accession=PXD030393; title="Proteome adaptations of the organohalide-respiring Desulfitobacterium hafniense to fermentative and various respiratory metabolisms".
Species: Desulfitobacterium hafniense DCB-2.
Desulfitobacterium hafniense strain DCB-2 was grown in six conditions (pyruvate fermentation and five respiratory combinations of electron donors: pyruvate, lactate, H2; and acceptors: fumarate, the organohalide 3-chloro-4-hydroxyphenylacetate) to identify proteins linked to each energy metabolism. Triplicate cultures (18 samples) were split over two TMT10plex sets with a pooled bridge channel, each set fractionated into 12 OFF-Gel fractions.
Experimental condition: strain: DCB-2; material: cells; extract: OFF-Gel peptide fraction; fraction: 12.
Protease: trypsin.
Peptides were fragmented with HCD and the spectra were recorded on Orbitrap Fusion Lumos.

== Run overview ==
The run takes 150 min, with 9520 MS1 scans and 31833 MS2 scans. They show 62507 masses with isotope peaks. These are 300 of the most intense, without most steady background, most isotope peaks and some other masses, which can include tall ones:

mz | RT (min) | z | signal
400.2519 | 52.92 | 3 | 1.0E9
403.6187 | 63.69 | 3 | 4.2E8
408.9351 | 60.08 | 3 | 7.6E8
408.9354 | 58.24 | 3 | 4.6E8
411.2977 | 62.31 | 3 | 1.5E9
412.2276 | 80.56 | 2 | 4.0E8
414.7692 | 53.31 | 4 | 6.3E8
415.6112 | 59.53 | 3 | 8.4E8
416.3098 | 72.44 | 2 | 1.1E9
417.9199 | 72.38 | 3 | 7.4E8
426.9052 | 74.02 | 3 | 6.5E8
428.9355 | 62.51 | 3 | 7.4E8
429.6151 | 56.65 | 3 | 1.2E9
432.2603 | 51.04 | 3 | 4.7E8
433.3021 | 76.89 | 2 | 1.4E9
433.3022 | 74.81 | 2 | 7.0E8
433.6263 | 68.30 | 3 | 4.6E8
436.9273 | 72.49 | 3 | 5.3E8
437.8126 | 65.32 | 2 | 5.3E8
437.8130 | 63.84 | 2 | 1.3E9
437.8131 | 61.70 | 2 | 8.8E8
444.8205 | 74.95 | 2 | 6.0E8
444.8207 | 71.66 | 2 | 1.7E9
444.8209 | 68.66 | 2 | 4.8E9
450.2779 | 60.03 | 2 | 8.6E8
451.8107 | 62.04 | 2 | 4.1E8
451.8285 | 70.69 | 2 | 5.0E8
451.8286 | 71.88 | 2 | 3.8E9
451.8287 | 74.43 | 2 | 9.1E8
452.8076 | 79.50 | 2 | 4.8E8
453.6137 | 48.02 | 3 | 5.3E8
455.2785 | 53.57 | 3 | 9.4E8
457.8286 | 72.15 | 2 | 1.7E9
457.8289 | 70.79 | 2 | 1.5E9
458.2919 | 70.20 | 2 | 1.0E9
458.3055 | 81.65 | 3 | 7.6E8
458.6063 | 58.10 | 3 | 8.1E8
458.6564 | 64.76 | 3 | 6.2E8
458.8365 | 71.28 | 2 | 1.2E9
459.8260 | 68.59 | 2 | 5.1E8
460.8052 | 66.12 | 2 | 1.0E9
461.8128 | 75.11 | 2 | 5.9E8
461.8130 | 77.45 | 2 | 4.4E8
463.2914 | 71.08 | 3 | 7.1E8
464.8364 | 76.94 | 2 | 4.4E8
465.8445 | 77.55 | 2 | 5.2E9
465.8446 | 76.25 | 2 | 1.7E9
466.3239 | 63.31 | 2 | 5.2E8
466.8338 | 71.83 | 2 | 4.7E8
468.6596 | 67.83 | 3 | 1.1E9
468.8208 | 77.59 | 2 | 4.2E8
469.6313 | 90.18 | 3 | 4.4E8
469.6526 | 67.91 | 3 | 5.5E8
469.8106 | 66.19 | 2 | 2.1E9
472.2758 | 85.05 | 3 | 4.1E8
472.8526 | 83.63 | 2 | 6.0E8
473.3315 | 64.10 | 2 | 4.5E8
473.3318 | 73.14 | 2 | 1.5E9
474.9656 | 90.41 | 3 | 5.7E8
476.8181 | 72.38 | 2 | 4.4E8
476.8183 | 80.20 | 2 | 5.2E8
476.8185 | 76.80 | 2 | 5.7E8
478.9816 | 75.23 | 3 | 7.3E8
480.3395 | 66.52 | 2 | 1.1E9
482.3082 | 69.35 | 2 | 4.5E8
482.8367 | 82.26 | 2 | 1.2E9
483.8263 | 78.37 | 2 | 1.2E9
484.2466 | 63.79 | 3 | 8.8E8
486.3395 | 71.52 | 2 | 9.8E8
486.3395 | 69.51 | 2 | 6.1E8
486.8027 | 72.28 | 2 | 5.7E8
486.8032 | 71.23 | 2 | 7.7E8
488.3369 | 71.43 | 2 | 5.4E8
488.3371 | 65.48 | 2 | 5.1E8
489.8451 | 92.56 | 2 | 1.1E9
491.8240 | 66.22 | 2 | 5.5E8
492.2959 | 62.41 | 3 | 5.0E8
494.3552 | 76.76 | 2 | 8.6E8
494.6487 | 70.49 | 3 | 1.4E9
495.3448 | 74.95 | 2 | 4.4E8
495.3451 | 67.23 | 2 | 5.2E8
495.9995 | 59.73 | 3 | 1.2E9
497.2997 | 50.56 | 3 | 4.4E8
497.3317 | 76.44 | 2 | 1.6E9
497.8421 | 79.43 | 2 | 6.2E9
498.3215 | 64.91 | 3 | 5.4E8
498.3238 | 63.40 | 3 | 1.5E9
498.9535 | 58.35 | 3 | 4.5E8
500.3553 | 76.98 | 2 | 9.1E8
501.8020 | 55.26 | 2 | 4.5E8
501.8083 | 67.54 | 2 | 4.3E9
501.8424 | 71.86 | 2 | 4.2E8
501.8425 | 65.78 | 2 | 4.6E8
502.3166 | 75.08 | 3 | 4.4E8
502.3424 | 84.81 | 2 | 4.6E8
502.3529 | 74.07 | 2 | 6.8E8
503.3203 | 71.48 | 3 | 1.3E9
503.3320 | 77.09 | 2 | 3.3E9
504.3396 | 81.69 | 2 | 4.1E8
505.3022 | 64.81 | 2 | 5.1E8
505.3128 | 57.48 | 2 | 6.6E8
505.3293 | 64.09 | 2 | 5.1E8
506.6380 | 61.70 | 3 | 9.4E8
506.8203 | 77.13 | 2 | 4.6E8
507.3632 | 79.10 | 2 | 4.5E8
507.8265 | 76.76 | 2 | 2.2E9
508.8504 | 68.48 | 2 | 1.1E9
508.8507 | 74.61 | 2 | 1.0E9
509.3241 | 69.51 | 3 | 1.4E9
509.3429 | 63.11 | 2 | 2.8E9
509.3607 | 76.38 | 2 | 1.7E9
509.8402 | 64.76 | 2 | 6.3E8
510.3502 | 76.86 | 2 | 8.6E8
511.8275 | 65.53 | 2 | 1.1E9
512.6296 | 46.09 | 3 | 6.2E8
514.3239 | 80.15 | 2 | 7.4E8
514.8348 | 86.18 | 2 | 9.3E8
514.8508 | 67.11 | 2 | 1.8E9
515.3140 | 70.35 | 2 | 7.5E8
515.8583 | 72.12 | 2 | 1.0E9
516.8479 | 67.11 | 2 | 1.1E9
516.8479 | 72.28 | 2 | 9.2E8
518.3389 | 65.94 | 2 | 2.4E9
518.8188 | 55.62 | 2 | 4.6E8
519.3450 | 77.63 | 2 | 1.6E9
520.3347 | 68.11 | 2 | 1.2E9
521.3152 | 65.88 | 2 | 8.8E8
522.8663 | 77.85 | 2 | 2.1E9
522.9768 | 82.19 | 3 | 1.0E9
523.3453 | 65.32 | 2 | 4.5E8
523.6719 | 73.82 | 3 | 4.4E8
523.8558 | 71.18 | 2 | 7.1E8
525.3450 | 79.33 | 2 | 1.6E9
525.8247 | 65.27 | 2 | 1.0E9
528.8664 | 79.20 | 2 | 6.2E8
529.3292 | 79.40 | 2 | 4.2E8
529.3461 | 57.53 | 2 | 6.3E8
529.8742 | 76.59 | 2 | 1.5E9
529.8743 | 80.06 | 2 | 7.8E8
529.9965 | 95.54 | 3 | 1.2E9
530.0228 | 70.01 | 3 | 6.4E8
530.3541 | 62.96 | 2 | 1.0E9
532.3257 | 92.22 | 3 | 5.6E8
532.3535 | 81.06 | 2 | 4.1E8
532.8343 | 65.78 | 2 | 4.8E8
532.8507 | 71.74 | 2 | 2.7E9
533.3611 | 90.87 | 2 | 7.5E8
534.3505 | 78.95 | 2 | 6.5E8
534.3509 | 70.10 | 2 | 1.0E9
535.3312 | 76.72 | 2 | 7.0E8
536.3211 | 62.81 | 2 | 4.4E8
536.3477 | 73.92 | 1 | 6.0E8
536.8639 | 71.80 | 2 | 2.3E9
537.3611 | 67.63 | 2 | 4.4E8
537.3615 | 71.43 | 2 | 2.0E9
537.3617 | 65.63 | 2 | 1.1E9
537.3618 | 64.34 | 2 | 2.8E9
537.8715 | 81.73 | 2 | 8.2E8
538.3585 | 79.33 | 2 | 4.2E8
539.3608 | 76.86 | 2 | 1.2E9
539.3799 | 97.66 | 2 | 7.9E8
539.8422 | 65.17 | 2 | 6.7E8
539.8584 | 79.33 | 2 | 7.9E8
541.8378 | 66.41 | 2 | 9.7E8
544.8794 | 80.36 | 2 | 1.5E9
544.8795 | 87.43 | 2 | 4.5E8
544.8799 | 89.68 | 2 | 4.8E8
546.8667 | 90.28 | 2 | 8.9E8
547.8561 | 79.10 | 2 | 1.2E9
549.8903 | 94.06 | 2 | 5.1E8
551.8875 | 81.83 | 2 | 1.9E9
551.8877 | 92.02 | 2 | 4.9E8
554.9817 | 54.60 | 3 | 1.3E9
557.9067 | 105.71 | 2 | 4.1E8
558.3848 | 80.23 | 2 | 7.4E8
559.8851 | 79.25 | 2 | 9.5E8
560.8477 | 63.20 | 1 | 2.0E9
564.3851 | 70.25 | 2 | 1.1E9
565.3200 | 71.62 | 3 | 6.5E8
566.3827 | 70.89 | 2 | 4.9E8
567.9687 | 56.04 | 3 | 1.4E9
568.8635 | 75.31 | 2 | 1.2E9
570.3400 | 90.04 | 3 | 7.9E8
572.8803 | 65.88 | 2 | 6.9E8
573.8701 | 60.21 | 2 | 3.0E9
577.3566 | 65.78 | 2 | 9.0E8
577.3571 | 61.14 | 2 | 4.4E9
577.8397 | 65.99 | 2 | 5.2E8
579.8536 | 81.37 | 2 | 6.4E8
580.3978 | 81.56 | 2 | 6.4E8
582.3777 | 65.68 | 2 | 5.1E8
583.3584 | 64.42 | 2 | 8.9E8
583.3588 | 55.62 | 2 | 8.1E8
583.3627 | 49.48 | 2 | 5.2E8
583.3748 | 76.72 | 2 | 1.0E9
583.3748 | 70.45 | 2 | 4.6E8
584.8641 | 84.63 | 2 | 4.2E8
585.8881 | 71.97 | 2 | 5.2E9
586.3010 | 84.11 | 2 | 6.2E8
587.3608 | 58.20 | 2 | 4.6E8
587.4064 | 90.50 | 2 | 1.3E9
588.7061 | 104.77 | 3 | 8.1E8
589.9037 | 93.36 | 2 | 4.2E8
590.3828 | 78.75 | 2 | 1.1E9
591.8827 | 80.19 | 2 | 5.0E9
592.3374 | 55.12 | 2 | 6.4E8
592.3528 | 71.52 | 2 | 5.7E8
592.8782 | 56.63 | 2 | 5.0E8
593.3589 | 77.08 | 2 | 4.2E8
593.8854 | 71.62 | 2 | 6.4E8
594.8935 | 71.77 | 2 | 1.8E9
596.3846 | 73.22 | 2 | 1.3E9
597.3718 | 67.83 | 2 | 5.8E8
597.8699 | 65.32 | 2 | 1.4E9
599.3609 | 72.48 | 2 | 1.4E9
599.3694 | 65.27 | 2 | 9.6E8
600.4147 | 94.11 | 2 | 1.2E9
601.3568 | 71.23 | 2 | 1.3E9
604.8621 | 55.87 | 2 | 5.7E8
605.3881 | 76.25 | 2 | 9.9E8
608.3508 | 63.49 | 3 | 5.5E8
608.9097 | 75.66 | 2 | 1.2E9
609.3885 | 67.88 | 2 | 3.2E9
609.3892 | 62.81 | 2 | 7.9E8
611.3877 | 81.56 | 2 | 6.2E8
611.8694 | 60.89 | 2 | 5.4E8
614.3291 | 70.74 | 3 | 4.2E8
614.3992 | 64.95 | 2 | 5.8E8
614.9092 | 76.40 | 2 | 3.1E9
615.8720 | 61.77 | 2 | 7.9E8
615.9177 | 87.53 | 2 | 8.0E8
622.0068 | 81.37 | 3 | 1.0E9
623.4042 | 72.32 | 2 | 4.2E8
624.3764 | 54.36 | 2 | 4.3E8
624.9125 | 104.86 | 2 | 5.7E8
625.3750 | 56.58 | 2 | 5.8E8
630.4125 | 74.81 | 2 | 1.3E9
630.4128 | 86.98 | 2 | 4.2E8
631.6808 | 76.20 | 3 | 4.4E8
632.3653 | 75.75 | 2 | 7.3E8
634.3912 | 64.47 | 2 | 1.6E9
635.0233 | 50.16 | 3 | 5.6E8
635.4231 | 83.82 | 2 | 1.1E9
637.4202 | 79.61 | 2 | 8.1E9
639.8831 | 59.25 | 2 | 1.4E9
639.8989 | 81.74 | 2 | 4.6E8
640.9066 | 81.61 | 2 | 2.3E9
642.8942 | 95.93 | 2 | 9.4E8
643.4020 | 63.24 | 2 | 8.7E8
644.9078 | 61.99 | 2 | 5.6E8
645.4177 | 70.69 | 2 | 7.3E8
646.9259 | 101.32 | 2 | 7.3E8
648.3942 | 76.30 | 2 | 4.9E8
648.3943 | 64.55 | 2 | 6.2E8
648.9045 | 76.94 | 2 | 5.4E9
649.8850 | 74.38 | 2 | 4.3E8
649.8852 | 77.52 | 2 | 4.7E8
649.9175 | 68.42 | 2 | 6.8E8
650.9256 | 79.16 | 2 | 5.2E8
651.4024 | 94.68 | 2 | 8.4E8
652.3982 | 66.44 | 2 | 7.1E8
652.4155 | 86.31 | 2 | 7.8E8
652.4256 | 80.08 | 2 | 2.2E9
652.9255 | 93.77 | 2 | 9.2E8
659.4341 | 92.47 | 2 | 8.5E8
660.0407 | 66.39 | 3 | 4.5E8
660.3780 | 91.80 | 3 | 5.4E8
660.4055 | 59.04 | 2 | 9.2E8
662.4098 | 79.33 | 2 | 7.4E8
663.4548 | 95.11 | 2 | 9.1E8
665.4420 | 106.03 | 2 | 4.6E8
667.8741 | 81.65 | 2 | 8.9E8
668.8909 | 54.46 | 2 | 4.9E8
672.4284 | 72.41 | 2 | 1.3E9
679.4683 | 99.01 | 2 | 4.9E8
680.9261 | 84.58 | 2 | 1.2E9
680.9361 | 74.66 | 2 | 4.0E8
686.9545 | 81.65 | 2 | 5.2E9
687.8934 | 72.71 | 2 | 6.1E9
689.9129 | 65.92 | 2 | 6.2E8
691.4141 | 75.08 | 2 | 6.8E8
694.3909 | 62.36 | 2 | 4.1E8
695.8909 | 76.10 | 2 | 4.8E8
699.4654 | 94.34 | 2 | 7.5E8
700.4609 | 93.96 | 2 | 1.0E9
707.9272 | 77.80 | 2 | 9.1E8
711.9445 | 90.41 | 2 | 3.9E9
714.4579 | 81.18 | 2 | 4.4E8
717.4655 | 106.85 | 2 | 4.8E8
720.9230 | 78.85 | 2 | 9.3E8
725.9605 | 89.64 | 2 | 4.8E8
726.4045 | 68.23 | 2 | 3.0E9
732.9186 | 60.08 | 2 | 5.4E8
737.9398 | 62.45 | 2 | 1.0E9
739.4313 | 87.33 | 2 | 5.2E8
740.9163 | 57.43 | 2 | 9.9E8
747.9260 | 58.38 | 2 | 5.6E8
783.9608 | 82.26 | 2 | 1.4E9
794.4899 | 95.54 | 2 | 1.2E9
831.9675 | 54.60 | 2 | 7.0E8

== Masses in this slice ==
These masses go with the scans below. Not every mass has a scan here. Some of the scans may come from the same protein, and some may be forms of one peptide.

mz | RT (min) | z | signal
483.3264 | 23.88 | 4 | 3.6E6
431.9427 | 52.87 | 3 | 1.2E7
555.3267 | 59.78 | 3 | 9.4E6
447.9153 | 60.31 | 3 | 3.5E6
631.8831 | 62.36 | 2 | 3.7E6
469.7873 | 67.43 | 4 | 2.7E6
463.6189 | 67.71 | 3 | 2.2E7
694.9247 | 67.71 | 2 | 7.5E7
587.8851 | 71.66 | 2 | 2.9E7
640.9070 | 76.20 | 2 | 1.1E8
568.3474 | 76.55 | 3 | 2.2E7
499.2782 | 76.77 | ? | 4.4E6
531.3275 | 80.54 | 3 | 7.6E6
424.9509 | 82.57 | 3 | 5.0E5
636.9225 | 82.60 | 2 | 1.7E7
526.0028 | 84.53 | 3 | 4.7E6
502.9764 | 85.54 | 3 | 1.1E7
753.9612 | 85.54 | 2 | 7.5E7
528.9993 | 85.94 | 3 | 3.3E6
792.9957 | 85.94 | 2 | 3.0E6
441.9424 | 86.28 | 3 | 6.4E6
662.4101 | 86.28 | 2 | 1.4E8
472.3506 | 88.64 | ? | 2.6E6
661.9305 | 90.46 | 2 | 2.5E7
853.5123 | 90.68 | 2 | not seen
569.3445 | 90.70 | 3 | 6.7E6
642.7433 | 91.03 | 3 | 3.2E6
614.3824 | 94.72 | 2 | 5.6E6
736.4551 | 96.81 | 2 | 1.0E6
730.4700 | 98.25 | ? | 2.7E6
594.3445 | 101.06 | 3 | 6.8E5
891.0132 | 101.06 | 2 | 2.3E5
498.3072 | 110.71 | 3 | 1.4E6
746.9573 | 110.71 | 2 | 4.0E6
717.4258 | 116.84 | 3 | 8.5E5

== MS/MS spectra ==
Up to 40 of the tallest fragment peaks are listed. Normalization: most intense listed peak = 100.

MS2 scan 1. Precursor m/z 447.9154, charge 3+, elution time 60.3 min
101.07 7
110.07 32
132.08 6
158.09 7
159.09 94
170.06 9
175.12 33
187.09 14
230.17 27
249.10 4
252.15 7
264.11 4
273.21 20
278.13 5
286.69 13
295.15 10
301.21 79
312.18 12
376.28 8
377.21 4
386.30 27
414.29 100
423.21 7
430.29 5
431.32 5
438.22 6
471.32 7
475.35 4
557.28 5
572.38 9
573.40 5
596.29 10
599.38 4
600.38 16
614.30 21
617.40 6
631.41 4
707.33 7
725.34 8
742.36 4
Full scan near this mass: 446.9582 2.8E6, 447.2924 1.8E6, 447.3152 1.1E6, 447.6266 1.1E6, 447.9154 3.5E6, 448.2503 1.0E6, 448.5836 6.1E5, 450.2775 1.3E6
Best candidate: no peptide assigned

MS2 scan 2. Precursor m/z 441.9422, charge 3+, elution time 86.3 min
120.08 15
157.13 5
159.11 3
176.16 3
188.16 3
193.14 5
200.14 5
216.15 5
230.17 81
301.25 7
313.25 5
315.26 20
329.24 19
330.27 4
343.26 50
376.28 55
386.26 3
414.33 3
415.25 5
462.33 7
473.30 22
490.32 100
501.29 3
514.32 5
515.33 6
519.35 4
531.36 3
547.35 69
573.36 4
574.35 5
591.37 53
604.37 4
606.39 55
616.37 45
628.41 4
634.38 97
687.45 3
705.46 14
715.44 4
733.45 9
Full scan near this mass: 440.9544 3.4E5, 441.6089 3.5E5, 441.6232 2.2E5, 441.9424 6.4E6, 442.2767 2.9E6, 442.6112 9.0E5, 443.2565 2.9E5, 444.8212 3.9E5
Best candidate: [+229.1629]-LFGSVTNK[+229.1629]
Conf.: 0.99
Could also be: none in contention
Source protein: Large ribosomal subunit protein bL9 (rplI, B8G0I9)
Peak identities:
376.28	y1
591.37	y3
343.26	b1
490.32	b2
547.35	b3
634.38	b4
733.45	b5
473.30	y2-NH3
573.36	y3-H2O
574.35	y3-NH3
616.37	b4-H2O
715.44	b5-H2O
315.26	a1
462.33	a2
519.35	a3
606.39	a4
705.46	a5
120.08	imm F
230.17	tag ion

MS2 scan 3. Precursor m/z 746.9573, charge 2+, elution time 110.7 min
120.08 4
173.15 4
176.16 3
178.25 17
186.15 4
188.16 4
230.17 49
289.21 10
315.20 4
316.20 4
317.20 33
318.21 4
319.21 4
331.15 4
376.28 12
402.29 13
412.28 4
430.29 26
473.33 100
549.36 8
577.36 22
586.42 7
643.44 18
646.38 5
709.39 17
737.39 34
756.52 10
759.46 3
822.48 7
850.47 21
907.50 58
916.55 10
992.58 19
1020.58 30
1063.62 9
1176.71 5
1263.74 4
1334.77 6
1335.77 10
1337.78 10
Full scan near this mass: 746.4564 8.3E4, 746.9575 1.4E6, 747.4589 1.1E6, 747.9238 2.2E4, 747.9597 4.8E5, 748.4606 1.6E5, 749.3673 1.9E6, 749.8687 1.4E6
Best candidate: [+229.1629]-SLFC[+57.0215]LGLPK[+229.1629]
Conf.: 0.99
Could also be: none in contention
Source protein: PurM-like N-terminal domain-containing protein (Dhaf_3890, B8FSB8)
Peak identities:
376.28	y1
473.33	y2
586.42	y3
643.44	y4
756.52	y5
916.55	y6
1063.62	y7
1176.71	y8
317.20	b1
430.29	b2
577.36	b3
737.39	b4
850.47	b5
907.50	b6
1020.58	b7
412.28	b2-H2O
289.21	a1
402.29	a2
549.36	a3
709.39	a4
822.48	a5
992.58	a7
331.15	int. C[+57.0215]LG
120.08	imm F
230.17	tag ion

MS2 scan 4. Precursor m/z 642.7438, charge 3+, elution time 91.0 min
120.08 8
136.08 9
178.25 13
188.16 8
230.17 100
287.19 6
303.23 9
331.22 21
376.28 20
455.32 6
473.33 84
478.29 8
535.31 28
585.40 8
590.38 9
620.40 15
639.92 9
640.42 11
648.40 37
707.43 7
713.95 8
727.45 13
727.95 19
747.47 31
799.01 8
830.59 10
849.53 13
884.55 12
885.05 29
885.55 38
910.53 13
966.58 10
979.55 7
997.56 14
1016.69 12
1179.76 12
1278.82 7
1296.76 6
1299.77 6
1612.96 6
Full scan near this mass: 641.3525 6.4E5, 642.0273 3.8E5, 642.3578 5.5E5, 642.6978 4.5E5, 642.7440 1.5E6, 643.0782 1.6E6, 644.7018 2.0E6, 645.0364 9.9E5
Best candidate: [+229.1629]-TFGIVYSVK[+229.1629]PK[+229.1629]
Conf.: 0.99
Could also be: none in contention
Source protein: CRISPR-associated protein, CT1132 family (Dhaf_3938, B8FSG4)
Peak identities:
376.28	y1
473.33	y2
830.59	y3
1016.69	y5
1179.76	y6
590.38	y6++
1278.82	y7
639.92	y7++
331.22	b1
478.29	b2
535.31	b3
648.40	b4
747.47	b5
910.53	b6
997.56	b7
727.45	b9++
455.32	y2-H2O
979.55	b7-H2O
303.23	a1
620.40	a4
707.43	int. YSVK[+229.1629]
120.08	imm F
136.08	imm Y
230.17	tag ion
640.42	y7++ 13C
727.95	b9++ 13C

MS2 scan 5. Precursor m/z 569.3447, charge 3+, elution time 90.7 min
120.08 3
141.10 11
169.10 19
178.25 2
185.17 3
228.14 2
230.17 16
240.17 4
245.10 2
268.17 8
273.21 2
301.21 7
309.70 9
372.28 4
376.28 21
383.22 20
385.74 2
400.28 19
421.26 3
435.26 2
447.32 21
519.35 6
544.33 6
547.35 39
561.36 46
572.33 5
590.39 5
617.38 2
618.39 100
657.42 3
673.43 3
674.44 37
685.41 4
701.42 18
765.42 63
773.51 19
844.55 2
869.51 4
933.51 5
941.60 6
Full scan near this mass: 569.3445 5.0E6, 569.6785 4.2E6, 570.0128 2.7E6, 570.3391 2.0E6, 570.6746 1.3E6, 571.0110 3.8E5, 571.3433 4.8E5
Best candidate: [+229.1629]-AVFAM[+15.9949]PAVINAK[+229.1629]
Conf.: 0.99
Could also be: none in contention
Source protein: CRISPR-associated protein, CT1132 family (Dhaf_3938, B8FSG4)
Peak identities:
376.28	y1
447.32	y2
561.36	y3
674.44	y4
773.51	y5
844.55	y6
941.60	y7
301.21	b1
400.28	b2
547.35	b3
618.39	b4
765.42	b5
933.51	b7
544.33	y3-NH3
657.42	y4-NH3
701.42	b5-CH4SO
869.51	b7-CH4SO
273.21	a1
372.28	a2
519.35	a3
590.39	a4
141.10	int. PA-CO
169.10	int. PA
228.14	int. IN
245.10	int. M[+15.9949]P
268.17	int. PAV
120.08	imm F
230.17	tag ion

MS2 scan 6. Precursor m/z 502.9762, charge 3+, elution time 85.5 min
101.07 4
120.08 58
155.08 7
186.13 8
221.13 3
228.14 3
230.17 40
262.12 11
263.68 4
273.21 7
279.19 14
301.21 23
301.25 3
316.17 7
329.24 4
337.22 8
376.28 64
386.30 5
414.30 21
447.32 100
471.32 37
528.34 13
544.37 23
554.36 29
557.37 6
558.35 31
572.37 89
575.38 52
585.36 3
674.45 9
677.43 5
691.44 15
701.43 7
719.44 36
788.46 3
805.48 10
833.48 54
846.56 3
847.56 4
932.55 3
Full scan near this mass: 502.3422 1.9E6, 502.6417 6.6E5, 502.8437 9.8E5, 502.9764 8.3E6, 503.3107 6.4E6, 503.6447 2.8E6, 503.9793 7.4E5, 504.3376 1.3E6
Best candidate: [+229.1629]-ALGTFNVQAK[+229.1629]
Conf.: 0.99
Could also be: none in contention
Source protein: Large ribosomal subunit protein bL9 (rplI, B8G0I9)
Peak identities:
376.28	y1
447.32	y2
575.38	y3
674.45	y4
301.21	b1
414.30	b2
471.32	b3
572.37	b4
719.44	b5
833.48	b6
932.55	b7
557.37	y3-H2O
558.35	y3-NH3
554.36	b4-H2O
701.43	b5-H2O
273.21	a1
386.30	a2
544.37	a4
691.44	a5
805.48	a6
228.14	int. VQ
262.12	int. FN
101.07	imm Q
120.08	imm F
230.17	tag ion

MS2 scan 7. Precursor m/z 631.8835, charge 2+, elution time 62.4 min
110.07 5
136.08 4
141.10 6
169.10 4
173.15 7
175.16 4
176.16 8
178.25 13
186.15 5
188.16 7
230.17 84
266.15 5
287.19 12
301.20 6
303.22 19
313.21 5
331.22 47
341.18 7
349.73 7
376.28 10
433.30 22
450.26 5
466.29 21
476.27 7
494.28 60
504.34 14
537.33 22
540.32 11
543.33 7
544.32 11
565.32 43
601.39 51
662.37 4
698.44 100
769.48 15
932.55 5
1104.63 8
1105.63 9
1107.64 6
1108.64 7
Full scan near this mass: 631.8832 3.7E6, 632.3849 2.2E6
Best candidate: [+229.1629]-TYAPPAGK[+229.1629]
Conf.: 0.99
Could also be: none in contention
Source protein: Aminotransferase class I and II (Dhaf_2948, B8FYP8)
Peak identities:
376.28	y1
433.30	y2
504.34	y3
601.39	y4
301.20	y4++
698.44	y5
349.73	y5++
769.48	y6
932.55	y7
331.22	b1
494.28	b2
565.32	b3
662.37	b4
476.27	b2-H2O
303.22	a1
466.29	a2
537.33	a3
141.10	int. AP-CO
169.10	int. AP
266.15	int. APP
136.08	imm Y
230.17	tag ion

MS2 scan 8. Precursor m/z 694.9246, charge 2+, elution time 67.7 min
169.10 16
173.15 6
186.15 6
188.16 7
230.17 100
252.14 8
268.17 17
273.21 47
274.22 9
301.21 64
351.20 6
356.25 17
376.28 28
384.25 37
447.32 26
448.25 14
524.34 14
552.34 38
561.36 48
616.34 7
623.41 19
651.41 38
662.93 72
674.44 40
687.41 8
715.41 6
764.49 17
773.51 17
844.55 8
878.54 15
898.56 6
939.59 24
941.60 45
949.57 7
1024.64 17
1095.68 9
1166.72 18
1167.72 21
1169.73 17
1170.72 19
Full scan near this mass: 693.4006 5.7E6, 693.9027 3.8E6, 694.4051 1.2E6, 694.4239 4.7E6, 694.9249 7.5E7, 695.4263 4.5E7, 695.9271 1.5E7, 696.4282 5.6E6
Relative to scan 5, this peptide measures about 317.18 Da lighter. Recurring here: that scan's b1, y1, y2, y3, y4, y5, y6 and y7. Shifted by that mass: that scan's b5 to 448.25 (b2 here), b7 to 616.34 (b4 here).
Best candidate: [+229.1629]-AM[+15.9949]PAVINAK[+229.1629]
Conf.: 0.99
Could also be: none in contention
Source protein: CRISPR-associated protein, CT1132 family (Dhaf_3938, B8FSG4)
Peak identities:
376.28	y1
447.32	y2
561.36	y3
674.44	y4
773.51	y5
844.55	y6
941.60	y7
301.21	b1
448.25	b2
616.34	b4
715.41	b5
1024.64	y8-CH4SO
384.25	b2-CH4SO
552.34	b4-CH4SO
651.41	b5-CH4SO
764.49	b6-CH4SO
878.54	b7-CH4SO
949.57	b8-CH4SO
273.21	a1
687.41	a5
662.93	precursor-CH4SO++
268.17	int. PAV
230.17	tag ion

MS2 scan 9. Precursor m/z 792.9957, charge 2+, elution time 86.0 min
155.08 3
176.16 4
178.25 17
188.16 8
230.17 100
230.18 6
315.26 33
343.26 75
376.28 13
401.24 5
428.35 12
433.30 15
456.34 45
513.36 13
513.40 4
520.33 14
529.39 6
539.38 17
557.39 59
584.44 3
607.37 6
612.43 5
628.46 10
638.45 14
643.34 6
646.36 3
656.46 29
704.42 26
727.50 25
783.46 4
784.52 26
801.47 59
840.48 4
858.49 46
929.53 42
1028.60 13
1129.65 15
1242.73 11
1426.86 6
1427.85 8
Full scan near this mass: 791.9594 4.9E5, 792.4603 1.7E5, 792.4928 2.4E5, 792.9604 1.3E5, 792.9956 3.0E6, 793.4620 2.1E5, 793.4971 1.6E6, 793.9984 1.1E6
Best candidate: [+229.1629]-LITVAGPPSSGK[+229.1629]
Conf.: 0.99
Could also be: none in contention
Source protein: Cobalamin synthesis protein P47K (Dhaf_4262, B8FUJ7)
Peak identities:
376.28	y1
433.30	y2
520.33	y3
607.37	y4
704.42	y5
801.47	y6
401.24	y6++
858.49	y7
929.53	y8
1028.60	y9
1129.65	y10
1242.73	y11
343.26	b1
456.34	b2
557.39	b3
656.46	b4
727.50	b5
784.52	b6
783.46	y6-H2O
840.48	y7-H2O
539.38	b3-H2O
638.45	b4-H2O
315.26	a1
428.35	a2
529.39	a3
628.46	a4
155.08	int. GP
230.17	tag ion

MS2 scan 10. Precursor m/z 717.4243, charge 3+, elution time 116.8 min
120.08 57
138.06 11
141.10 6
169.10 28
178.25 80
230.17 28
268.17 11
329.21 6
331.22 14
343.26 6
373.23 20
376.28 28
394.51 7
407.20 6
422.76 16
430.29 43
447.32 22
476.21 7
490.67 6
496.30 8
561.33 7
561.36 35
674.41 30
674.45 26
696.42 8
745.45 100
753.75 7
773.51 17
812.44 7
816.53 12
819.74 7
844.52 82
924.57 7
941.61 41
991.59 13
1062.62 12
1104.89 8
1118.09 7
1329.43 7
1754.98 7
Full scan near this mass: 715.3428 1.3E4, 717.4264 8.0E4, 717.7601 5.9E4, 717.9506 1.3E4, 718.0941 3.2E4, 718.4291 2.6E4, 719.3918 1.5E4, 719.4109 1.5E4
Compared with scan 5, the neutral mass is about 444.24 Da heavier. Shared peaks include that scan's y1, y2, y3, y4, y5 and y7. Moved by the same mass: scan 5's b1 to 745.45 (b5 here), b2 to 844.52 (b6 here), b3 to 991.59 (b7 here), b4 to 1062.62 (b8 here).
Best candidate: [+229.1629]-TVPFAVFAM[+15.9949]PAVINAK[+229.1629]
Conf.: 0.99
Could also be: none in contention
Source protein: CRISPR-associated protein, CT1132 family (Dhaf_3938, B8FSG4)
Peak identities:
376.28	y1
447.32	y2
561.36	y3
674.45	y4
773.51	y5
941.61	y7
331.22	b1
430.29	b2
674.41	b4
745.45	b5
844.52	b6
991.59	b7
1062.62	b8
329.21	y4-NH3++
924.57	y7-NH3
816.53	a6
141.10	int. PA-CO
169.10	int. PA
268.17	int. PAV
120.08	imm F
230.17	tag ion

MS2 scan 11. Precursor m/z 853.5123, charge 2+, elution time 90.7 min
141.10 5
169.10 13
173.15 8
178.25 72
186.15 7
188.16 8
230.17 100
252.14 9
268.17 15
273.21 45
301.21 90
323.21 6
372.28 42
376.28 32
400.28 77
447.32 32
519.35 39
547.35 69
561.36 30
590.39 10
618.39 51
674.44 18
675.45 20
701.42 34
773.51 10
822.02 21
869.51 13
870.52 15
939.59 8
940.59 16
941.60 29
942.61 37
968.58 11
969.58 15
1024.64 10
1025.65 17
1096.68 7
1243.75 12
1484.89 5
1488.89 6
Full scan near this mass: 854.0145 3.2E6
Same neutral mass as scan 5, in a different charge state and at about the same time. Shared peaks include that scan's b3, b4, y1, y2, y3, y4, y5 and y7.
Best candidate: [+229.1629]-AVFAM[+15.9949]PAVINAK[+229.1629]
Conf.: 0.98
Could also be: none in contention
Source protein: CRISPR-associated protein, CT1132 family (Dhaf_3938, B8FSG4)
Peak identities:
376.28	y1
447.32	y2
561.36	y3
674.44	y4
773.51	y5
941.60	y7
301.21	b1
400.28	b2
547.35	b3
618.39	b4
1024.64	y8-CH4SO
701.42	b5-CH4SO
869.51	b7-CH4SO
968.58	b8-CH4SO
273.21	a1
372.28	a2
519.35	a3
590.39	a4
141.10	int. PA-CO
169.10	int. PA
268.17	int. PAV
230.17	tag ion
870.52	b7-CH4SO 13C

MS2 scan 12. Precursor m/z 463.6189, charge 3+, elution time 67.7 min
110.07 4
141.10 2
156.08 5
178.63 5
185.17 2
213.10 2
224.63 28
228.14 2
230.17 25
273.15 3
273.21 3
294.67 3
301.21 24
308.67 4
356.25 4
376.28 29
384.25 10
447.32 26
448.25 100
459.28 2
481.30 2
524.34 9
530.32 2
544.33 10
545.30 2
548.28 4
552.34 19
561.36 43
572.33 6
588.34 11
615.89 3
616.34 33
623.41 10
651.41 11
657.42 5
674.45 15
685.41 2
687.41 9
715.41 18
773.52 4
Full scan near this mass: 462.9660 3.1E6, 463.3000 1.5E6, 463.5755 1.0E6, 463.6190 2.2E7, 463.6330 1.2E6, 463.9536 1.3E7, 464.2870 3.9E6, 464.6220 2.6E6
Same neutral mass as scan 8, at another charge and at about the same time. Shared peaks include that scan's b2, b4, b5, y1, y2, y3, y4 and y5.
Best candidate: [+229.1629]-AM[+15.9949]PAVINAK[+229.1629]
Conf.: 0.99
Could also be: none in contention
Source protein: CRISPR-associated protein, CT1132 family (Dhaf_3938, B8FSG4)
Peak identities:
376.28	y1
447.32	y2
561.36	y3
674.45	y4
773.52	y5
301.21	b1
448.25	b2
545.30	b3
616.34	b4
715.41	b5
544.33	y3-NH3
657.42	y4-NH3
384.25	b2-CH4SO
481.30	b3-CH4SO
552.34	b4-CH4SO
651.41	b5-CH4SO
273.21	a1
588.34	a4
687.41	a5
228.14	int. IN
230.17	tag ion

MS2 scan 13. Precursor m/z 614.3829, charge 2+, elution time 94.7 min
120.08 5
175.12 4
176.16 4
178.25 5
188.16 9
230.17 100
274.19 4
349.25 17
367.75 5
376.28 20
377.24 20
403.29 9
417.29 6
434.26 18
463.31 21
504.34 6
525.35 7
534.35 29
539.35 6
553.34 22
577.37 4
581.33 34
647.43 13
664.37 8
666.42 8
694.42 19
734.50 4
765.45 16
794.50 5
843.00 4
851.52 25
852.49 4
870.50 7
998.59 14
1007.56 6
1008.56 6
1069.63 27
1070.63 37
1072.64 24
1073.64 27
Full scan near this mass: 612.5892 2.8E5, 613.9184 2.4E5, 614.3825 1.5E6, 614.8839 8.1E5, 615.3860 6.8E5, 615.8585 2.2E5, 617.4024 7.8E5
Best candidate: [+229.1629]-FGFIASK[+229.1629]
Conf.: 0.99
Could also be: none in contention
Source protein: Ribonuclease P protein component (rnpA, B8G0L6)
Peak identities:
376.28	y1
463.31	y2
534.35	y3
647.43	y4
794.50	y5
851.52	y6
377.24	b1
434.26	b2
581.33	b3
694.42	b4
765.45	b5
852.49	b6
349.25	a1
553.34	a3
666.42	a4
120.08	imm F
230.17	tag ion

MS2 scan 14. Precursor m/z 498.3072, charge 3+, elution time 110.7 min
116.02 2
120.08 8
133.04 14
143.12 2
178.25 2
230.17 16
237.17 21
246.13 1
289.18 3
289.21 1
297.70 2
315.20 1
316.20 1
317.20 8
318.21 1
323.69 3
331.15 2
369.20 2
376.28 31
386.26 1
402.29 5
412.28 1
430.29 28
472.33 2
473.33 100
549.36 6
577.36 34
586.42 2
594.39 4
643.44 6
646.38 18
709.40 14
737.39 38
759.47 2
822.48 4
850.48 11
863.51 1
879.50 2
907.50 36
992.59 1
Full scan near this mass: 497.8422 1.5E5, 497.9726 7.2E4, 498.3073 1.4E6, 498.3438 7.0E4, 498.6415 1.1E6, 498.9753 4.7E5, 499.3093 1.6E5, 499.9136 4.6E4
Same neutral mass as scan 3, in a different charge state and at about the same time. Recurring here: scan 3's b3, b4, b5, b6, y1, y2, y3 and y4.
Best candidate: [+229.1629]-SLFC[+57.0215]LGLPK[+229.1629]
Conf.: 0.99
Could also be: none in contention
Source protein: PurM-like N-terminal domain-containing protein (Dhaf_3890, B8FSB8)
Peak identities:
376.28	y1
473.33	y2
237.17	y2++
586.42	y3
643.44	y4
317.20	b1
430.29	b2
577.36	b3
737.39	b4
850.48	b5
907.50	b6
412.28	b2-H2O
289.21	a1
402.29	a2
549.36	a3
709.40	a4
822.48	a5
879.50	a6
331.15	int. C[+57.0215]LG
120.08	imm F
133.04	imm C(cam)
230.17	tag ion

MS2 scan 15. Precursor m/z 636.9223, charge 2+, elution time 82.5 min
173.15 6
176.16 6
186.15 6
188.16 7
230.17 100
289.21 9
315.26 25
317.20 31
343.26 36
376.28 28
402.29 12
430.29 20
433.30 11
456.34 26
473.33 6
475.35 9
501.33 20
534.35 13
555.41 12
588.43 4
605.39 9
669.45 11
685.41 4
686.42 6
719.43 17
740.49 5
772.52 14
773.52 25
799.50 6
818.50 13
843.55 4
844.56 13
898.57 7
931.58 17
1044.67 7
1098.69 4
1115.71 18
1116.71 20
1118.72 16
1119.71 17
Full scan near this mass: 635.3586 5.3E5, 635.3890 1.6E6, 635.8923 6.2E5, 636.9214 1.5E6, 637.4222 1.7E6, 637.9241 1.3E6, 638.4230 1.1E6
Best candidate: [+229.1629]-SIAPSLVK[+229.1629]
Conf.: 0.99
Could also be: none in contention
Source protein: Cell divisionFtsK/SpoIIIE (Dhaf_2954, B8FYQ4)
Peak identities:
376.28	y1
475.35	y2
588.43	y3
772.52	y5
843.55	y6
317.20	b1
430.29	b2
501.33	b3
685.41	b5
289.21	a1
402.29	a2
473.33	a3
230.17	tag ion

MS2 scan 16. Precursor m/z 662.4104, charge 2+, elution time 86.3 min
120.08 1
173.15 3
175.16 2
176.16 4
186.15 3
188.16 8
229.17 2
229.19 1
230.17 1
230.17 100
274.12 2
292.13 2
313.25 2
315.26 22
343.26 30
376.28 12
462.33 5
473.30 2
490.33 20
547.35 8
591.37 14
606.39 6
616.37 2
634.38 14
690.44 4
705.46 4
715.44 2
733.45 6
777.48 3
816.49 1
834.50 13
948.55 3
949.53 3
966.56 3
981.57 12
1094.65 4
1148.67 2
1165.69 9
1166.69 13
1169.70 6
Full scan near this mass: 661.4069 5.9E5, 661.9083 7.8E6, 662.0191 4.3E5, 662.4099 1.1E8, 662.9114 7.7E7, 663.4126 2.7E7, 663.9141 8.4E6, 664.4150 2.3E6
Same neutral mass as scan 2, at another charge and at about the same time. Shared peaks include that scan's b1, b2, b3, b4, b5, y1 and y3.
Best candidate: [+229.1629]-LFGSVTNK[+229.1629]
Conf.: 0.99
Could also be: none in contention
Source protein: Large ribosomal subunit protein bL9 (rplI, B8G0I9)
Peak identities:
376.28	y1
591.37	y3
690.44	y4
777.48	y5
981.57	y7
343.26	b1
490.33	b2
547.35	b3
634.38	b4
733.45	b5
834.50	b6
948.55	b7
473.30	y2-NH3
616.37	b4-H2O
715.44	b5-H2O
816.49	b6-H2O
315.26	a1
462.33	a2
606.39	a4
705.46	a5
274.12	int. FGS-H2O
292.13	int. FGS
120.08	imm F
230.17	tag ion

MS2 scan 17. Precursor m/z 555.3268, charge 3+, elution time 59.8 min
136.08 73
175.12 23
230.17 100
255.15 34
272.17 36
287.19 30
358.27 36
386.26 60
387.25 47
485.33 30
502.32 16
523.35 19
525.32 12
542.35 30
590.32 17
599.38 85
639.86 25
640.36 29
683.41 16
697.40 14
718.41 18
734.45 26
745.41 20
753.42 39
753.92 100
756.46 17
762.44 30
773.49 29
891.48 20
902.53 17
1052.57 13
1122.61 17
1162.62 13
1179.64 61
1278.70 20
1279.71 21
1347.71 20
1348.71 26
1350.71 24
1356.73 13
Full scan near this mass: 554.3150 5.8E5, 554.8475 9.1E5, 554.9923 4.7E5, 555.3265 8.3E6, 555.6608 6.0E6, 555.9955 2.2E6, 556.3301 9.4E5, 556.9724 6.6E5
Best candidate: [+229.1629]-GVVGGYEGSK[+229.1629]PR
Conf.: 0.99
Could also be: none in contention
Source protein: Cell divisionFtsK/SpoIIIE (Dhaf_2954, B8FYQ4)
Peak identities:
175.12	y1
272.17	y2
773.49	y5
387.25	y5++
902.53	y6
1122.61	y8
1179.64	y9
590.32	y9++
1278.70	y10
639.86	y10++
287.19	b1
386.26	b2
485.33	b3
542.35	b4
599.38	b5
762.44	b6
891.48	b7
255.15	y2-NH3
756.46	y5-NH3
1162.62	y9-NH3
358.27	a2
734.45	a6
502.32	int. GSK[+229.1629]
136.08	imm Y
230.17	tag ion
640.36	y10++ 13C
1279.71	y10 13C

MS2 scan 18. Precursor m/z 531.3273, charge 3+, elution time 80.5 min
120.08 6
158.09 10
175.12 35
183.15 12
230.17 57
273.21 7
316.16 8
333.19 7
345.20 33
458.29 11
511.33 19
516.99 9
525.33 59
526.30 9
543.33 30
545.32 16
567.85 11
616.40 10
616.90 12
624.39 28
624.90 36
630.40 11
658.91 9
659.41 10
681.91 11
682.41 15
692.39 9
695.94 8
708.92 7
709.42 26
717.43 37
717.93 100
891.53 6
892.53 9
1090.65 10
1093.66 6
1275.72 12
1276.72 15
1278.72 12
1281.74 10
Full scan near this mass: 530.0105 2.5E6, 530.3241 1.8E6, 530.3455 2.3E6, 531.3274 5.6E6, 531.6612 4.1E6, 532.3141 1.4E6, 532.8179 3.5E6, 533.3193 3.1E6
Best candidate: [+229.1629]-DISFK[+229.1629]PIGTR
Conf.: 0.99
Could also be: none in contention
Source protein: Cell divisionFtsK/SpoIIIE (Dhaf_2954, B8FYQ4)
Peak identities:
175.12	y1
333.19	y3
543.33	y5
567.85	y8++
624.39	y9++
345.20	b1
458.29	b2
545.32	b3
692.39	b4
525.33	b5++
630.40	b7++
658.91	b8++
158.09	y1-NH3
316.16	y3-NH3
526.30	y5-NH3
120.08	imm F
230.17	tag ion
624.90	y9++ 13C
659.41	b8++ 13C

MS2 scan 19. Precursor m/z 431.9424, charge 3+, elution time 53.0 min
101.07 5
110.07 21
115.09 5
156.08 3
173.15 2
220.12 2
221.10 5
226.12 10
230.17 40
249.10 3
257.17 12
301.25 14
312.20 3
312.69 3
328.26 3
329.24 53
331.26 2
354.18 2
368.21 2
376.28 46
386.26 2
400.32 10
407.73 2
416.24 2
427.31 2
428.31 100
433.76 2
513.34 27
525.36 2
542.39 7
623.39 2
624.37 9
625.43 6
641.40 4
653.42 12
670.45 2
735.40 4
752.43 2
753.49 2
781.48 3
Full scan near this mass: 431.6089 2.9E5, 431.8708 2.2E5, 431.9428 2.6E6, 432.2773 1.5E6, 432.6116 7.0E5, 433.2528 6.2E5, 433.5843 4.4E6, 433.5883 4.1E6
Best candidate: [+229.1629]-VVPQQHK[+229.1629]
Conf.: 0.99
Could also be: none in contention
Source protein: Peptidase C14, ICE, catalytic subunit p20, active site (Dhaf_4147, B8FTR3)
Peak identities:
376.28	y1
513.34	y2
257.17	y2++
641.40	y3
433.76	y5++
329.24	b1
428.31	b2
525.36	b3
653.42	b4
781.48	b5
623.39	y3-H2O
624.37	y3-NH3
312.69	y3-NH3++
752.43	y4-NH3
301.25	a1
400.32	a2
625.43	a4
753.49	a5
226.12	int. PQ
354.18	int. PQQ
101.07	imm Q
110.07	imm H
230.17	tag ion

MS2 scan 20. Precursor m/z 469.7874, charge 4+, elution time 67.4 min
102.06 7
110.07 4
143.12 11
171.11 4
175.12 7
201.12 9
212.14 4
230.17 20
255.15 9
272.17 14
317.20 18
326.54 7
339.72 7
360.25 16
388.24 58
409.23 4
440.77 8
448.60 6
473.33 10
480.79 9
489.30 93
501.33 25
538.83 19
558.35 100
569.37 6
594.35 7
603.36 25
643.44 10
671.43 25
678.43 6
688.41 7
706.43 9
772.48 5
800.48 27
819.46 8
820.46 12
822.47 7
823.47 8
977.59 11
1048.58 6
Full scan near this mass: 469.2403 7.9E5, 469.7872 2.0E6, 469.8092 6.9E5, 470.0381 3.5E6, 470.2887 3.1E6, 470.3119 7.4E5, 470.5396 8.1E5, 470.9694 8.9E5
Best candidate: [+229.1629]-SAIGIEVPNK[+229.1629]HPR
Conf.: 0.99
Could also be: none in contention
Source protein: Cell divisionFtsK/SpoIIIE (Dhaf_2954, B8FYQ4)
Peak identities:
175.12	y1
272.17	y2
409.23	y3
440.77	y5++
977.59	y6
489.30	y6++
326.54	y6+++
538.83	y7++
603.36	y8++
688.41	y10++
317.20	b1
388.24	b2
501.33	b3
558.35	b4
671.43	b5
800.48	b6
255.15	y2-NH3
480.79	y6-NH3++
594.35	y8-H2O++
360.25	a2
473.33	a3
643.44	a5
772.48	a6
143.12	int. IG-CO
171.11	int. IG
569.37	int. PNK[+229.1629]
706.43	int. PNK[+229.1629]H
102.06	imm E
110.07	imm H
230.17	tag ion

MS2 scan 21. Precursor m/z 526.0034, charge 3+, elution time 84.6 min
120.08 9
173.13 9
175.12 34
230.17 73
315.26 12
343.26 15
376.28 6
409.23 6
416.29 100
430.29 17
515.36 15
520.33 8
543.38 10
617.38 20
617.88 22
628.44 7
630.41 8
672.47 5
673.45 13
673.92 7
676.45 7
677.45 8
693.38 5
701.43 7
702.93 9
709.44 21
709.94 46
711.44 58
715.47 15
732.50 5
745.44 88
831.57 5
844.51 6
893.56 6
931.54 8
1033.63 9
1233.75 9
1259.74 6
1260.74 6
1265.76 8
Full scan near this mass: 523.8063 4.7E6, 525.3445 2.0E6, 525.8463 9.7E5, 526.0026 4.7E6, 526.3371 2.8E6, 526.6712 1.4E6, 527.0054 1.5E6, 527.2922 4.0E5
Best candidate: [+229.1629]-ISLSDVSIK[+229.1629]R
Conf.: 0.99
Could also be: none in contention
Source protein: CRISPR-associated protein, CT1132 family (Dhaf_3938, B8FSG4)
Peak identities:
175.12	y1
732.50	y4
831.57	y5
416.29	y5++
1033.63	y7
1233.75	y9
617.38	y9++
343.26	b1
430.29	b2
543.38	b3
630.41	b4
745.44	b5
844.51	b6
931.54	b7
515.36	y2-NH3
628.44	y3-NH3
715.47	y4-NH3
315.26	a1
230.17	tag ion
617.88	y9++ 13C

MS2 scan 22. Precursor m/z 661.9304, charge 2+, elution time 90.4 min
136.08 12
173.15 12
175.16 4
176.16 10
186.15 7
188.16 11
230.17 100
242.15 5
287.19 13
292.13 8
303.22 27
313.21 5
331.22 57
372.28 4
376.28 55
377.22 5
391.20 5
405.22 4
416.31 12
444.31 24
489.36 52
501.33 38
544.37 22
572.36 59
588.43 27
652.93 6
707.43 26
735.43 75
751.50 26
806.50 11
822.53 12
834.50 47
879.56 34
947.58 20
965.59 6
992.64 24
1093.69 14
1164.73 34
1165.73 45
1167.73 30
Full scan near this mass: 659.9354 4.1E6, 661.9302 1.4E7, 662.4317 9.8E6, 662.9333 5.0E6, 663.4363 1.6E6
Best candidate: [+229.1629]-TLGAYVLK[+229.1629]
Conf.: 0.99
Could also be: none in contention
Source protein: Diguanylate cyclase (Dhaf_3290, B8G2F8)
Peak identities:
376.28	y1
489.36	y2
588.43	y3
751.50	y4
822.53	y5
879.56	y6
992.64	y7
331.22	b1
444.31	b2
501.33	b3
572.36	b4
735.43	b5
834.50	b6
947.58	b7
303.22	a1
416.31	a2
544.37	a4
707.43	a5
806.50	a6
652.93	precursor-H2O++
242.15	int. LGA
292.13	int. GAY
391.20	int. GAYV
405.22	int. LGAY
136.08	imm Y
230.17	tag ion

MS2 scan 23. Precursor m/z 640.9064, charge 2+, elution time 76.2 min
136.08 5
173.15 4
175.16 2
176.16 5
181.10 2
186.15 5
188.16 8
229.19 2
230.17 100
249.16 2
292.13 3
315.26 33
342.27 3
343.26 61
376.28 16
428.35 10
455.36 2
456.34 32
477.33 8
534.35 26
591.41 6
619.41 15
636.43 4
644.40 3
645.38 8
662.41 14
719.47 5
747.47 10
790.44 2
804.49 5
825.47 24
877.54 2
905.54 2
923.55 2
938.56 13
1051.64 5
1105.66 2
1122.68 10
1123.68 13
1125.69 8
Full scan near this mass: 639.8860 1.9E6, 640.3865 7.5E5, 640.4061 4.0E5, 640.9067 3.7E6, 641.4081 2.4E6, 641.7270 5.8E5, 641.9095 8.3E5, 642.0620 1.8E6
Best candidate: [+229.1629]-LIYQGTK[+229.1629]
Conf.: 0.99
Could also be: none in contention
Source protein: Aminotransferase class I and II (Dhaf_2948, B8FYP8)
Peak identities:
376.28	y1
477.33	y2
534.35	y3
662.41	y4
825.47	y5
938.56	y6
343.26	b1
456.34	b2
619.41	b3
747.47	b4
804.49	b5
905.54	b6
644.40	y4-H2O
645.38	y4-NH3
315.26	a1
428.35	a2
591.41	a3
719.47	a4
877.54	a6
292.13	int. YQ
136.08	imm Y
230.17	tag ion

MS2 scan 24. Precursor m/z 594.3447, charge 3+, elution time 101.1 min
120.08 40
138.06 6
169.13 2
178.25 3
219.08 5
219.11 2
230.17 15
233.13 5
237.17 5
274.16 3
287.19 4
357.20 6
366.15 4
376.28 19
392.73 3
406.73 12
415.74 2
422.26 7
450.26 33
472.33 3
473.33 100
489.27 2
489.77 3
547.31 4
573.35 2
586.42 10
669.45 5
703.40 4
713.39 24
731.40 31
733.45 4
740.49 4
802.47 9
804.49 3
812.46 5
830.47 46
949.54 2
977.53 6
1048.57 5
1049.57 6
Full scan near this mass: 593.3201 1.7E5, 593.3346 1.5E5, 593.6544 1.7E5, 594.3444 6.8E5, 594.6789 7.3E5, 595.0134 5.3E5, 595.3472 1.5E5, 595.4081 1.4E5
Best candidate: [+229.1629]-GYPPSVFAM[+15.9949]LPK[+229.1629]
Conf.: 0.99
Could also be: none in contention
Source protein: Peptidase C14, ICE, catalytic subunit p20, active site (Dhaf_4147, B8FTR3)
Peak identities:
376.28	y1
473.33	y2
237.17	y2++
586.42	y3
733.45	y4
804.49	y5
287.19	b1
450.26	b2
547.31	b3
731.40	b5
830.47	b6
977.53	b7
1048.57	b8
669.45	y4-CH4SO
740.49	y5-CH4SO
713.39	b5-H2O
812.46	b6-H2O
422.26	a2
703.40	a5
802.47	a6
949.54	a7
219.08	int. AM[+15.9949]
219.11	int. FA
366.15	int. FAM[+15.9949]
120.08	imm F
230.17	tag ion
1049.57	b8 13C

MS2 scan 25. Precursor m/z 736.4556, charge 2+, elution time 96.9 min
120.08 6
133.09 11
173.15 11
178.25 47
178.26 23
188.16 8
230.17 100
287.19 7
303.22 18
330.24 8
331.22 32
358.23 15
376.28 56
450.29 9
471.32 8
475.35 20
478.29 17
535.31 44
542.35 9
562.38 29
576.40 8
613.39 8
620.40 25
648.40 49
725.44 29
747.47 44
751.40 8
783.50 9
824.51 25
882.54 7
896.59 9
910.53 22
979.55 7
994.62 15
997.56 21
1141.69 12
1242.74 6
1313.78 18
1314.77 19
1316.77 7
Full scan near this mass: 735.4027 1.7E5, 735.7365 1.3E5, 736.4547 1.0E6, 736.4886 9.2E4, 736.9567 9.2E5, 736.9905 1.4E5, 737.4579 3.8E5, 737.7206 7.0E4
Relative to scan 4, this peptide measures about 454.31 Da lighter. Recurring here: that scan's b1, b2, b3, b4, b5, b6, b7 and y1. Moved by the same mass: that scan's y5 to 562.38 (y3 here), y6 to 725.44 (y4 here), y7 to 824.51 (y5 here).
Best candidate: [+229.1629]-TFGIVYSVK[+229.1629]
Conf.: 0.99
Could also be: none in contention
Source protein: CRISPR-associated protein, CT1132 family (Dhaf_3938, B8FSG4)
Peak identities:
376.28	y1
475.35	y2
562.38	y3
725.44	y4
824.51	y5
994.62	y7
1141.69	y8
331.22	b1
478.29	b2
535.31	b3
648.40	b4
747.47	b5
910.53	b6
997.56	b7
979.55	b7-H2O
303.22	a1
450.29	a2
620.40	a4
882.54	a6
120.08	imm F
230.17	tag ion

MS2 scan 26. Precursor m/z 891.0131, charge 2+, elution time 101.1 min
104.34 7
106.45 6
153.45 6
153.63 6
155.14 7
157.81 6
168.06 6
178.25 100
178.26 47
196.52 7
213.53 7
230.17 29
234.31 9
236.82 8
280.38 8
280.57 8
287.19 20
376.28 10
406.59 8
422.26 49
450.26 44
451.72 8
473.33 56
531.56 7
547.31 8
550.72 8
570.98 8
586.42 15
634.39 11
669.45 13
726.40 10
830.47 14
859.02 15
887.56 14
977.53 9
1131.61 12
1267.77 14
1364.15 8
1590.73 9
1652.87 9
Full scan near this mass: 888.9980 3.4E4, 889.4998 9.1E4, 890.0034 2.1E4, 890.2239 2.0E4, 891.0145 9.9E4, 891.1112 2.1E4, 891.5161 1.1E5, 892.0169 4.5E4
The same neutral mass as scan 24, at another charge and at about the same time. Recurring here: scan 24's b1, b2, b3, b6, b7, y1, y2 and y3.
Best candidate: [+229.1629]-GYPPSVFAM[+15.9949]LPK[+229.1629]
Conf.: 0.99
Could also be: none in contention
Source protein: Peptidase C14, ICE, catalytic subunit p20, active site (Dhaf_4147, B8FTR3)
Peak identities:
376.28	y1
473.33	y2
586.42	y3
287.19	b1
450.26	b2
547.31	b3
830.47	b6
977.53	b7
669.45	y4-CH4SO
887.56	y6-CH4SO
1267.77	y10-CH4SO
1131.61	b9-CH4SO
422.26	a2
859.02	precursor-CH4SO++
230.17	tag ion

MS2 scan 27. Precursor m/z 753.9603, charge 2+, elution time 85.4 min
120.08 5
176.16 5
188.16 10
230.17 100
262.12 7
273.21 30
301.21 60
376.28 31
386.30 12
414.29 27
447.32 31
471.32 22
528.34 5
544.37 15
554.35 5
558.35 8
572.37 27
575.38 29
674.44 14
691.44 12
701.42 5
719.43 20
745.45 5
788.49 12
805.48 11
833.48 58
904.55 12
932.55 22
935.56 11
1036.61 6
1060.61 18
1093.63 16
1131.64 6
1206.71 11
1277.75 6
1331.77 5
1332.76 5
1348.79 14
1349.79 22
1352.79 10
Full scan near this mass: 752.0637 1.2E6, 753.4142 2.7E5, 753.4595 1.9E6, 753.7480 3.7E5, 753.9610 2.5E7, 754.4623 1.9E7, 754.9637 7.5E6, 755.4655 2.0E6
The same neutral mass as scan 6, at another charge and at about the same time. Recurring here: that scan's b4, b5, b6, b7, y1, y2, y3 and y4.
Best candidate: [+229.1629]-ALGTFNVQAK[+229.1629]
Conf.: 0.99
Could also be: none in contention
Source protein: Large ribosomal subunit protein bL9 (rplI, B8G0I9)
Peak identities:
376.28	y1
447.32	y2
575.38	y3
674.44	y4
788.49	y5
935.56	y6
1036.61	y7
1093.63	y8
1206.71	y9
301.21	b1
414.29	b2
471.32	b3
572.37	b4
719.43	b5
833.48	b6
932.55	b7
1060.61	b8
1131.64	b9
558.35	y3-NH3
554.35	b4-H2O
701.42	b5-H2O
273.21	a1
386.30	a2
544.37	a4
691.44	a5
805.48	a6
904.55	a7
745.45	precursor-NH3++
262.12	int. FN
120.08	imm F
230.17	tag ion

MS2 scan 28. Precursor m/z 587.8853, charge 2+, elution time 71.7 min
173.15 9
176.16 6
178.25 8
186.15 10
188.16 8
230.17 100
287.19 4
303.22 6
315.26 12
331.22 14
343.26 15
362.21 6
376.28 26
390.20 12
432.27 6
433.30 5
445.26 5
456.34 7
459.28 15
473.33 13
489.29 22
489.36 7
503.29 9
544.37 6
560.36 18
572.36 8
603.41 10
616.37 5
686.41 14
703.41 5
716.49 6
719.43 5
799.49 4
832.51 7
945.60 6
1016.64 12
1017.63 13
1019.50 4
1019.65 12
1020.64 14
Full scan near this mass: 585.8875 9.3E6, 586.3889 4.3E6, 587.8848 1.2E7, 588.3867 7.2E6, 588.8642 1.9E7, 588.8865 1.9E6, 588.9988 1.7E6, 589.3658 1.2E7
Best candidate: [+229.1629]-ILANTGK[+229.1629]
Conf.: 0.95
Could also be: none in contention
Source protein: Uncharacterized protein (Dhaf_3302, B8G2H0)
Peak identities:
376.28	y1
433.30	y2
719.43	y5
832.51	y6
343.26	b1
456.34	b2
799.49	b6
315.26	a1
230.17	tag ion

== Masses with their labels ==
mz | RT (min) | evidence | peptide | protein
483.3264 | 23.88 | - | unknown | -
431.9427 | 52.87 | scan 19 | [+229.1629]-VVPQQHK[+229.1629] | Peptidase C14, ICE, catalytic subunit p20, active site (B8FTR3)
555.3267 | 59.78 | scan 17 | [+229.1629]-GVVGGYEGSK[+229.1629]PR | Cell divisionFtsK/SpoIIIE (B8FYQ4)
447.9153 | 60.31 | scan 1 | unknown | -
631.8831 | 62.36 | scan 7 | [+229.1629]-TYAPPAGK[+229.1629] | Aminotransferase class I and II (B8FYP8)
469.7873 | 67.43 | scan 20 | [+229.1629]-SAIGIEVPNK[+229.1629]HPR | Cell divisionFtsK/SpoIIIE (B8FYQ4)
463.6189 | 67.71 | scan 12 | [+229.1629]-AM[+15.9949]PAVINAK[+229.1629] | CRISPR-associated protein, CT1132 family (B8FSG4)
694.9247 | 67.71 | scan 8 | [+229.1629]-AM[+15.9949]PAVINAK[+229.1629] | CRISPR-associated protein, CT1132 family (B8FSG4)
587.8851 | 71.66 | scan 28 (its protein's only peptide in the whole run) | [+229.1629]-ILANTGK[+229.1629] | Uncharacterized protein (B8G2H0) (rests on one peptide)
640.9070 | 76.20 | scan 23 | [+229.1629]-LIYQGTK[+229.1629] | Aminotransferase class I and II (B8FYP8)
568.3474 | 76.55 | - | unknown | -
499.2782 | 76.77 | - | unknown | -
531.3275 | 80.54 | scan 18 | [+229.1629]-DISFK[+229.1629]PIGTR | Cell divisionFtsK/SpoIIIE (B8FYQ4)
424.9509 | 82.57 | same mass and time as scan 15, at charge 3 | [+229.1629]-SIAPSLVK[+229.1629] | Cell divisionFtsK/SpoIIIE (B8FYQ4)
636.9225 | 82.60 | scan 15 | [+229.1629]-SIAPSLVK[+229.1629] | Cell divisionFtsK/SpoIIIE (B8FYQ4)
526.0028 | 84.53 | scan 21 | [+229.1629]-ISLSDVSIK[+229.1629]R | CRISPR-associated protein, CT1132 family (B8FSG4)
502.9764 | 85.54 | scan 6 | [+229.1629]-ALGTFNVQAK[+229.1629] | rplI
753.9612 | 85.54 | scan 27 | [+229.1629]-ALGTFNVQAK[+229.1629] | rplI
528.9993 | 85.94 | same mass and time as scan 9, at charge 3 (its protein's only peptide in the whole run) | [+229.1629]-LITVAGPPSSGK[+229.1629] | Cobalamin synthesis protein P47K (B8FUJ7) (rests on one peptide)
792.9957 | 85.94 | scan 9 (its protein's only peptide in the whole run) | [+229.1629]-LITVAGPPSSGK[+229.1629] | Cobalamin synthesis protein P47K (B8FUJ7) (rests on one peptide)
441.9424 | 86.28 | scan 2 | [+229.1629]-LFGSVTNK[+229.1629] | rplI
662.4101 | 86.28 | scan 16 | [+229.1629]-LFGSVTNK[+229.1629] | rplI
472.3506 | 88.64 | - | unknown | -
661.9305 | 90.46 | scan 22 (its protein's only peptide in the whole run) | [+229.1629]-TLGAYVLK[+229.1629] | Diguanylate cyclase (B8G2F8) (rests on one peptide)
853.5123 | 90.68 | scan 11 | [+229.1629]-AVFAM[+15.9949]PAVINAK[+229.1629] | CRISPR-associated protein, CT1132 family (B8FSG4)
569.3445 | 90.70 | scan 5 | [+229.1629]-AVFAM[+15.9949]PAVINAK[+229.1629] | CRISPR-associated protein, CT1132 family (B8FSG4)
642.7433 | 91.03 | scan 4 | [+229.1629]-TFGIVYSVK[+229.1629]PK[+229.1629] | CRISPR-associated protein, CT1132 family (B8FSG4)
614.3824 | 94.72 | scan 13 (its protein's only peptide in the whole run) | [+229.1629]-FGFIASK[+229.1629] | rnpA (rests on one peptide)
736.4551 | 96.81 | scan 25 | [+229.1629]-TFGIVYSVK[+229.1629] | CRISPR-associated protein, CT1132 family (B8FSG4)
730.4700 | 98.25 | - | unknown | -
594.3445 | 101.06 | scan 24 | [+229.1629]-GYPPSVFAM[+15.9949]LPK[+229.1629] | Peptidase C14, ICE, catalytic subunit p20, active site (B8FTR3)
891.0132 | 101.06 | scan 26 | [+229.1629]-GYPPSVFAM[+15.9949]LPK[+229.1629] | Peptidase C14, ICE, catalytic subunit p20, active site (B8FTR3)
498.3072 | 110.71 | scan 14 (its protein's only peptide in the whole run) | [+229.1629]-SLFC[+57.0215]LGLPK[+229.1629] | PurM-like N-terminal domain-containing protein (B8FSB8) (rests on one peptide)
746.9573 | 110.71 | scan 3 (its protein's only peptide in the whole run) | [+229.1629]-SLFC[+57.0215]LGLPK[+229.1629] | PurM-like N-terminal domain-containing protein (B8FSB8) (rests on one peptide)
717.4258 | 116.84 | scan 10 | [+229.1629]-TVPFAVFAM[+15.9949]PAVINAK[+229.1629] | CRISPR-associated protein, CT1132 family (B8FSG4)

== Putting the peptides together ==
- Scans 2, 6, 16 and 27: 2 peptides of Large ribosomal subunit protein bL9 (rplI, B8G0I9). These scans cover residues 89-96 and 123-132 of its 148 residues.
- Scans 4, 5, 8, 10, 11, 12, 21 and 25: 6 peptides of CRISPR-associated protein, CT1132 family (Dhaf_3938, B8FSG4). These scans cover residues 38-47, 117-127 and 178-193 of its 316 residues.
- Scans 7 and 23: 2 peptides of Aminotransferase class I and II (Dhaf_2948, B8FYP8). These scans cover residues 83-90 and 420-426 of its 429 residues.
- Scans 15, 17, 18 and 20: 4 peptides of Cell divisionFtsK/SpoIIIE (Dhaf_2954, B8FYQ4). These scans cover residues 162-171, 287-294, 486-498 and 849-860 of its 874 residues.
- Scans 19, 24 and 26: 2 peptides of Peptidase C14, ICE, catalytic subunit p20, active site (Dhaf_4147, B8FTR3). These scans cover residues 83-89 and 277-288 of its 433 residues.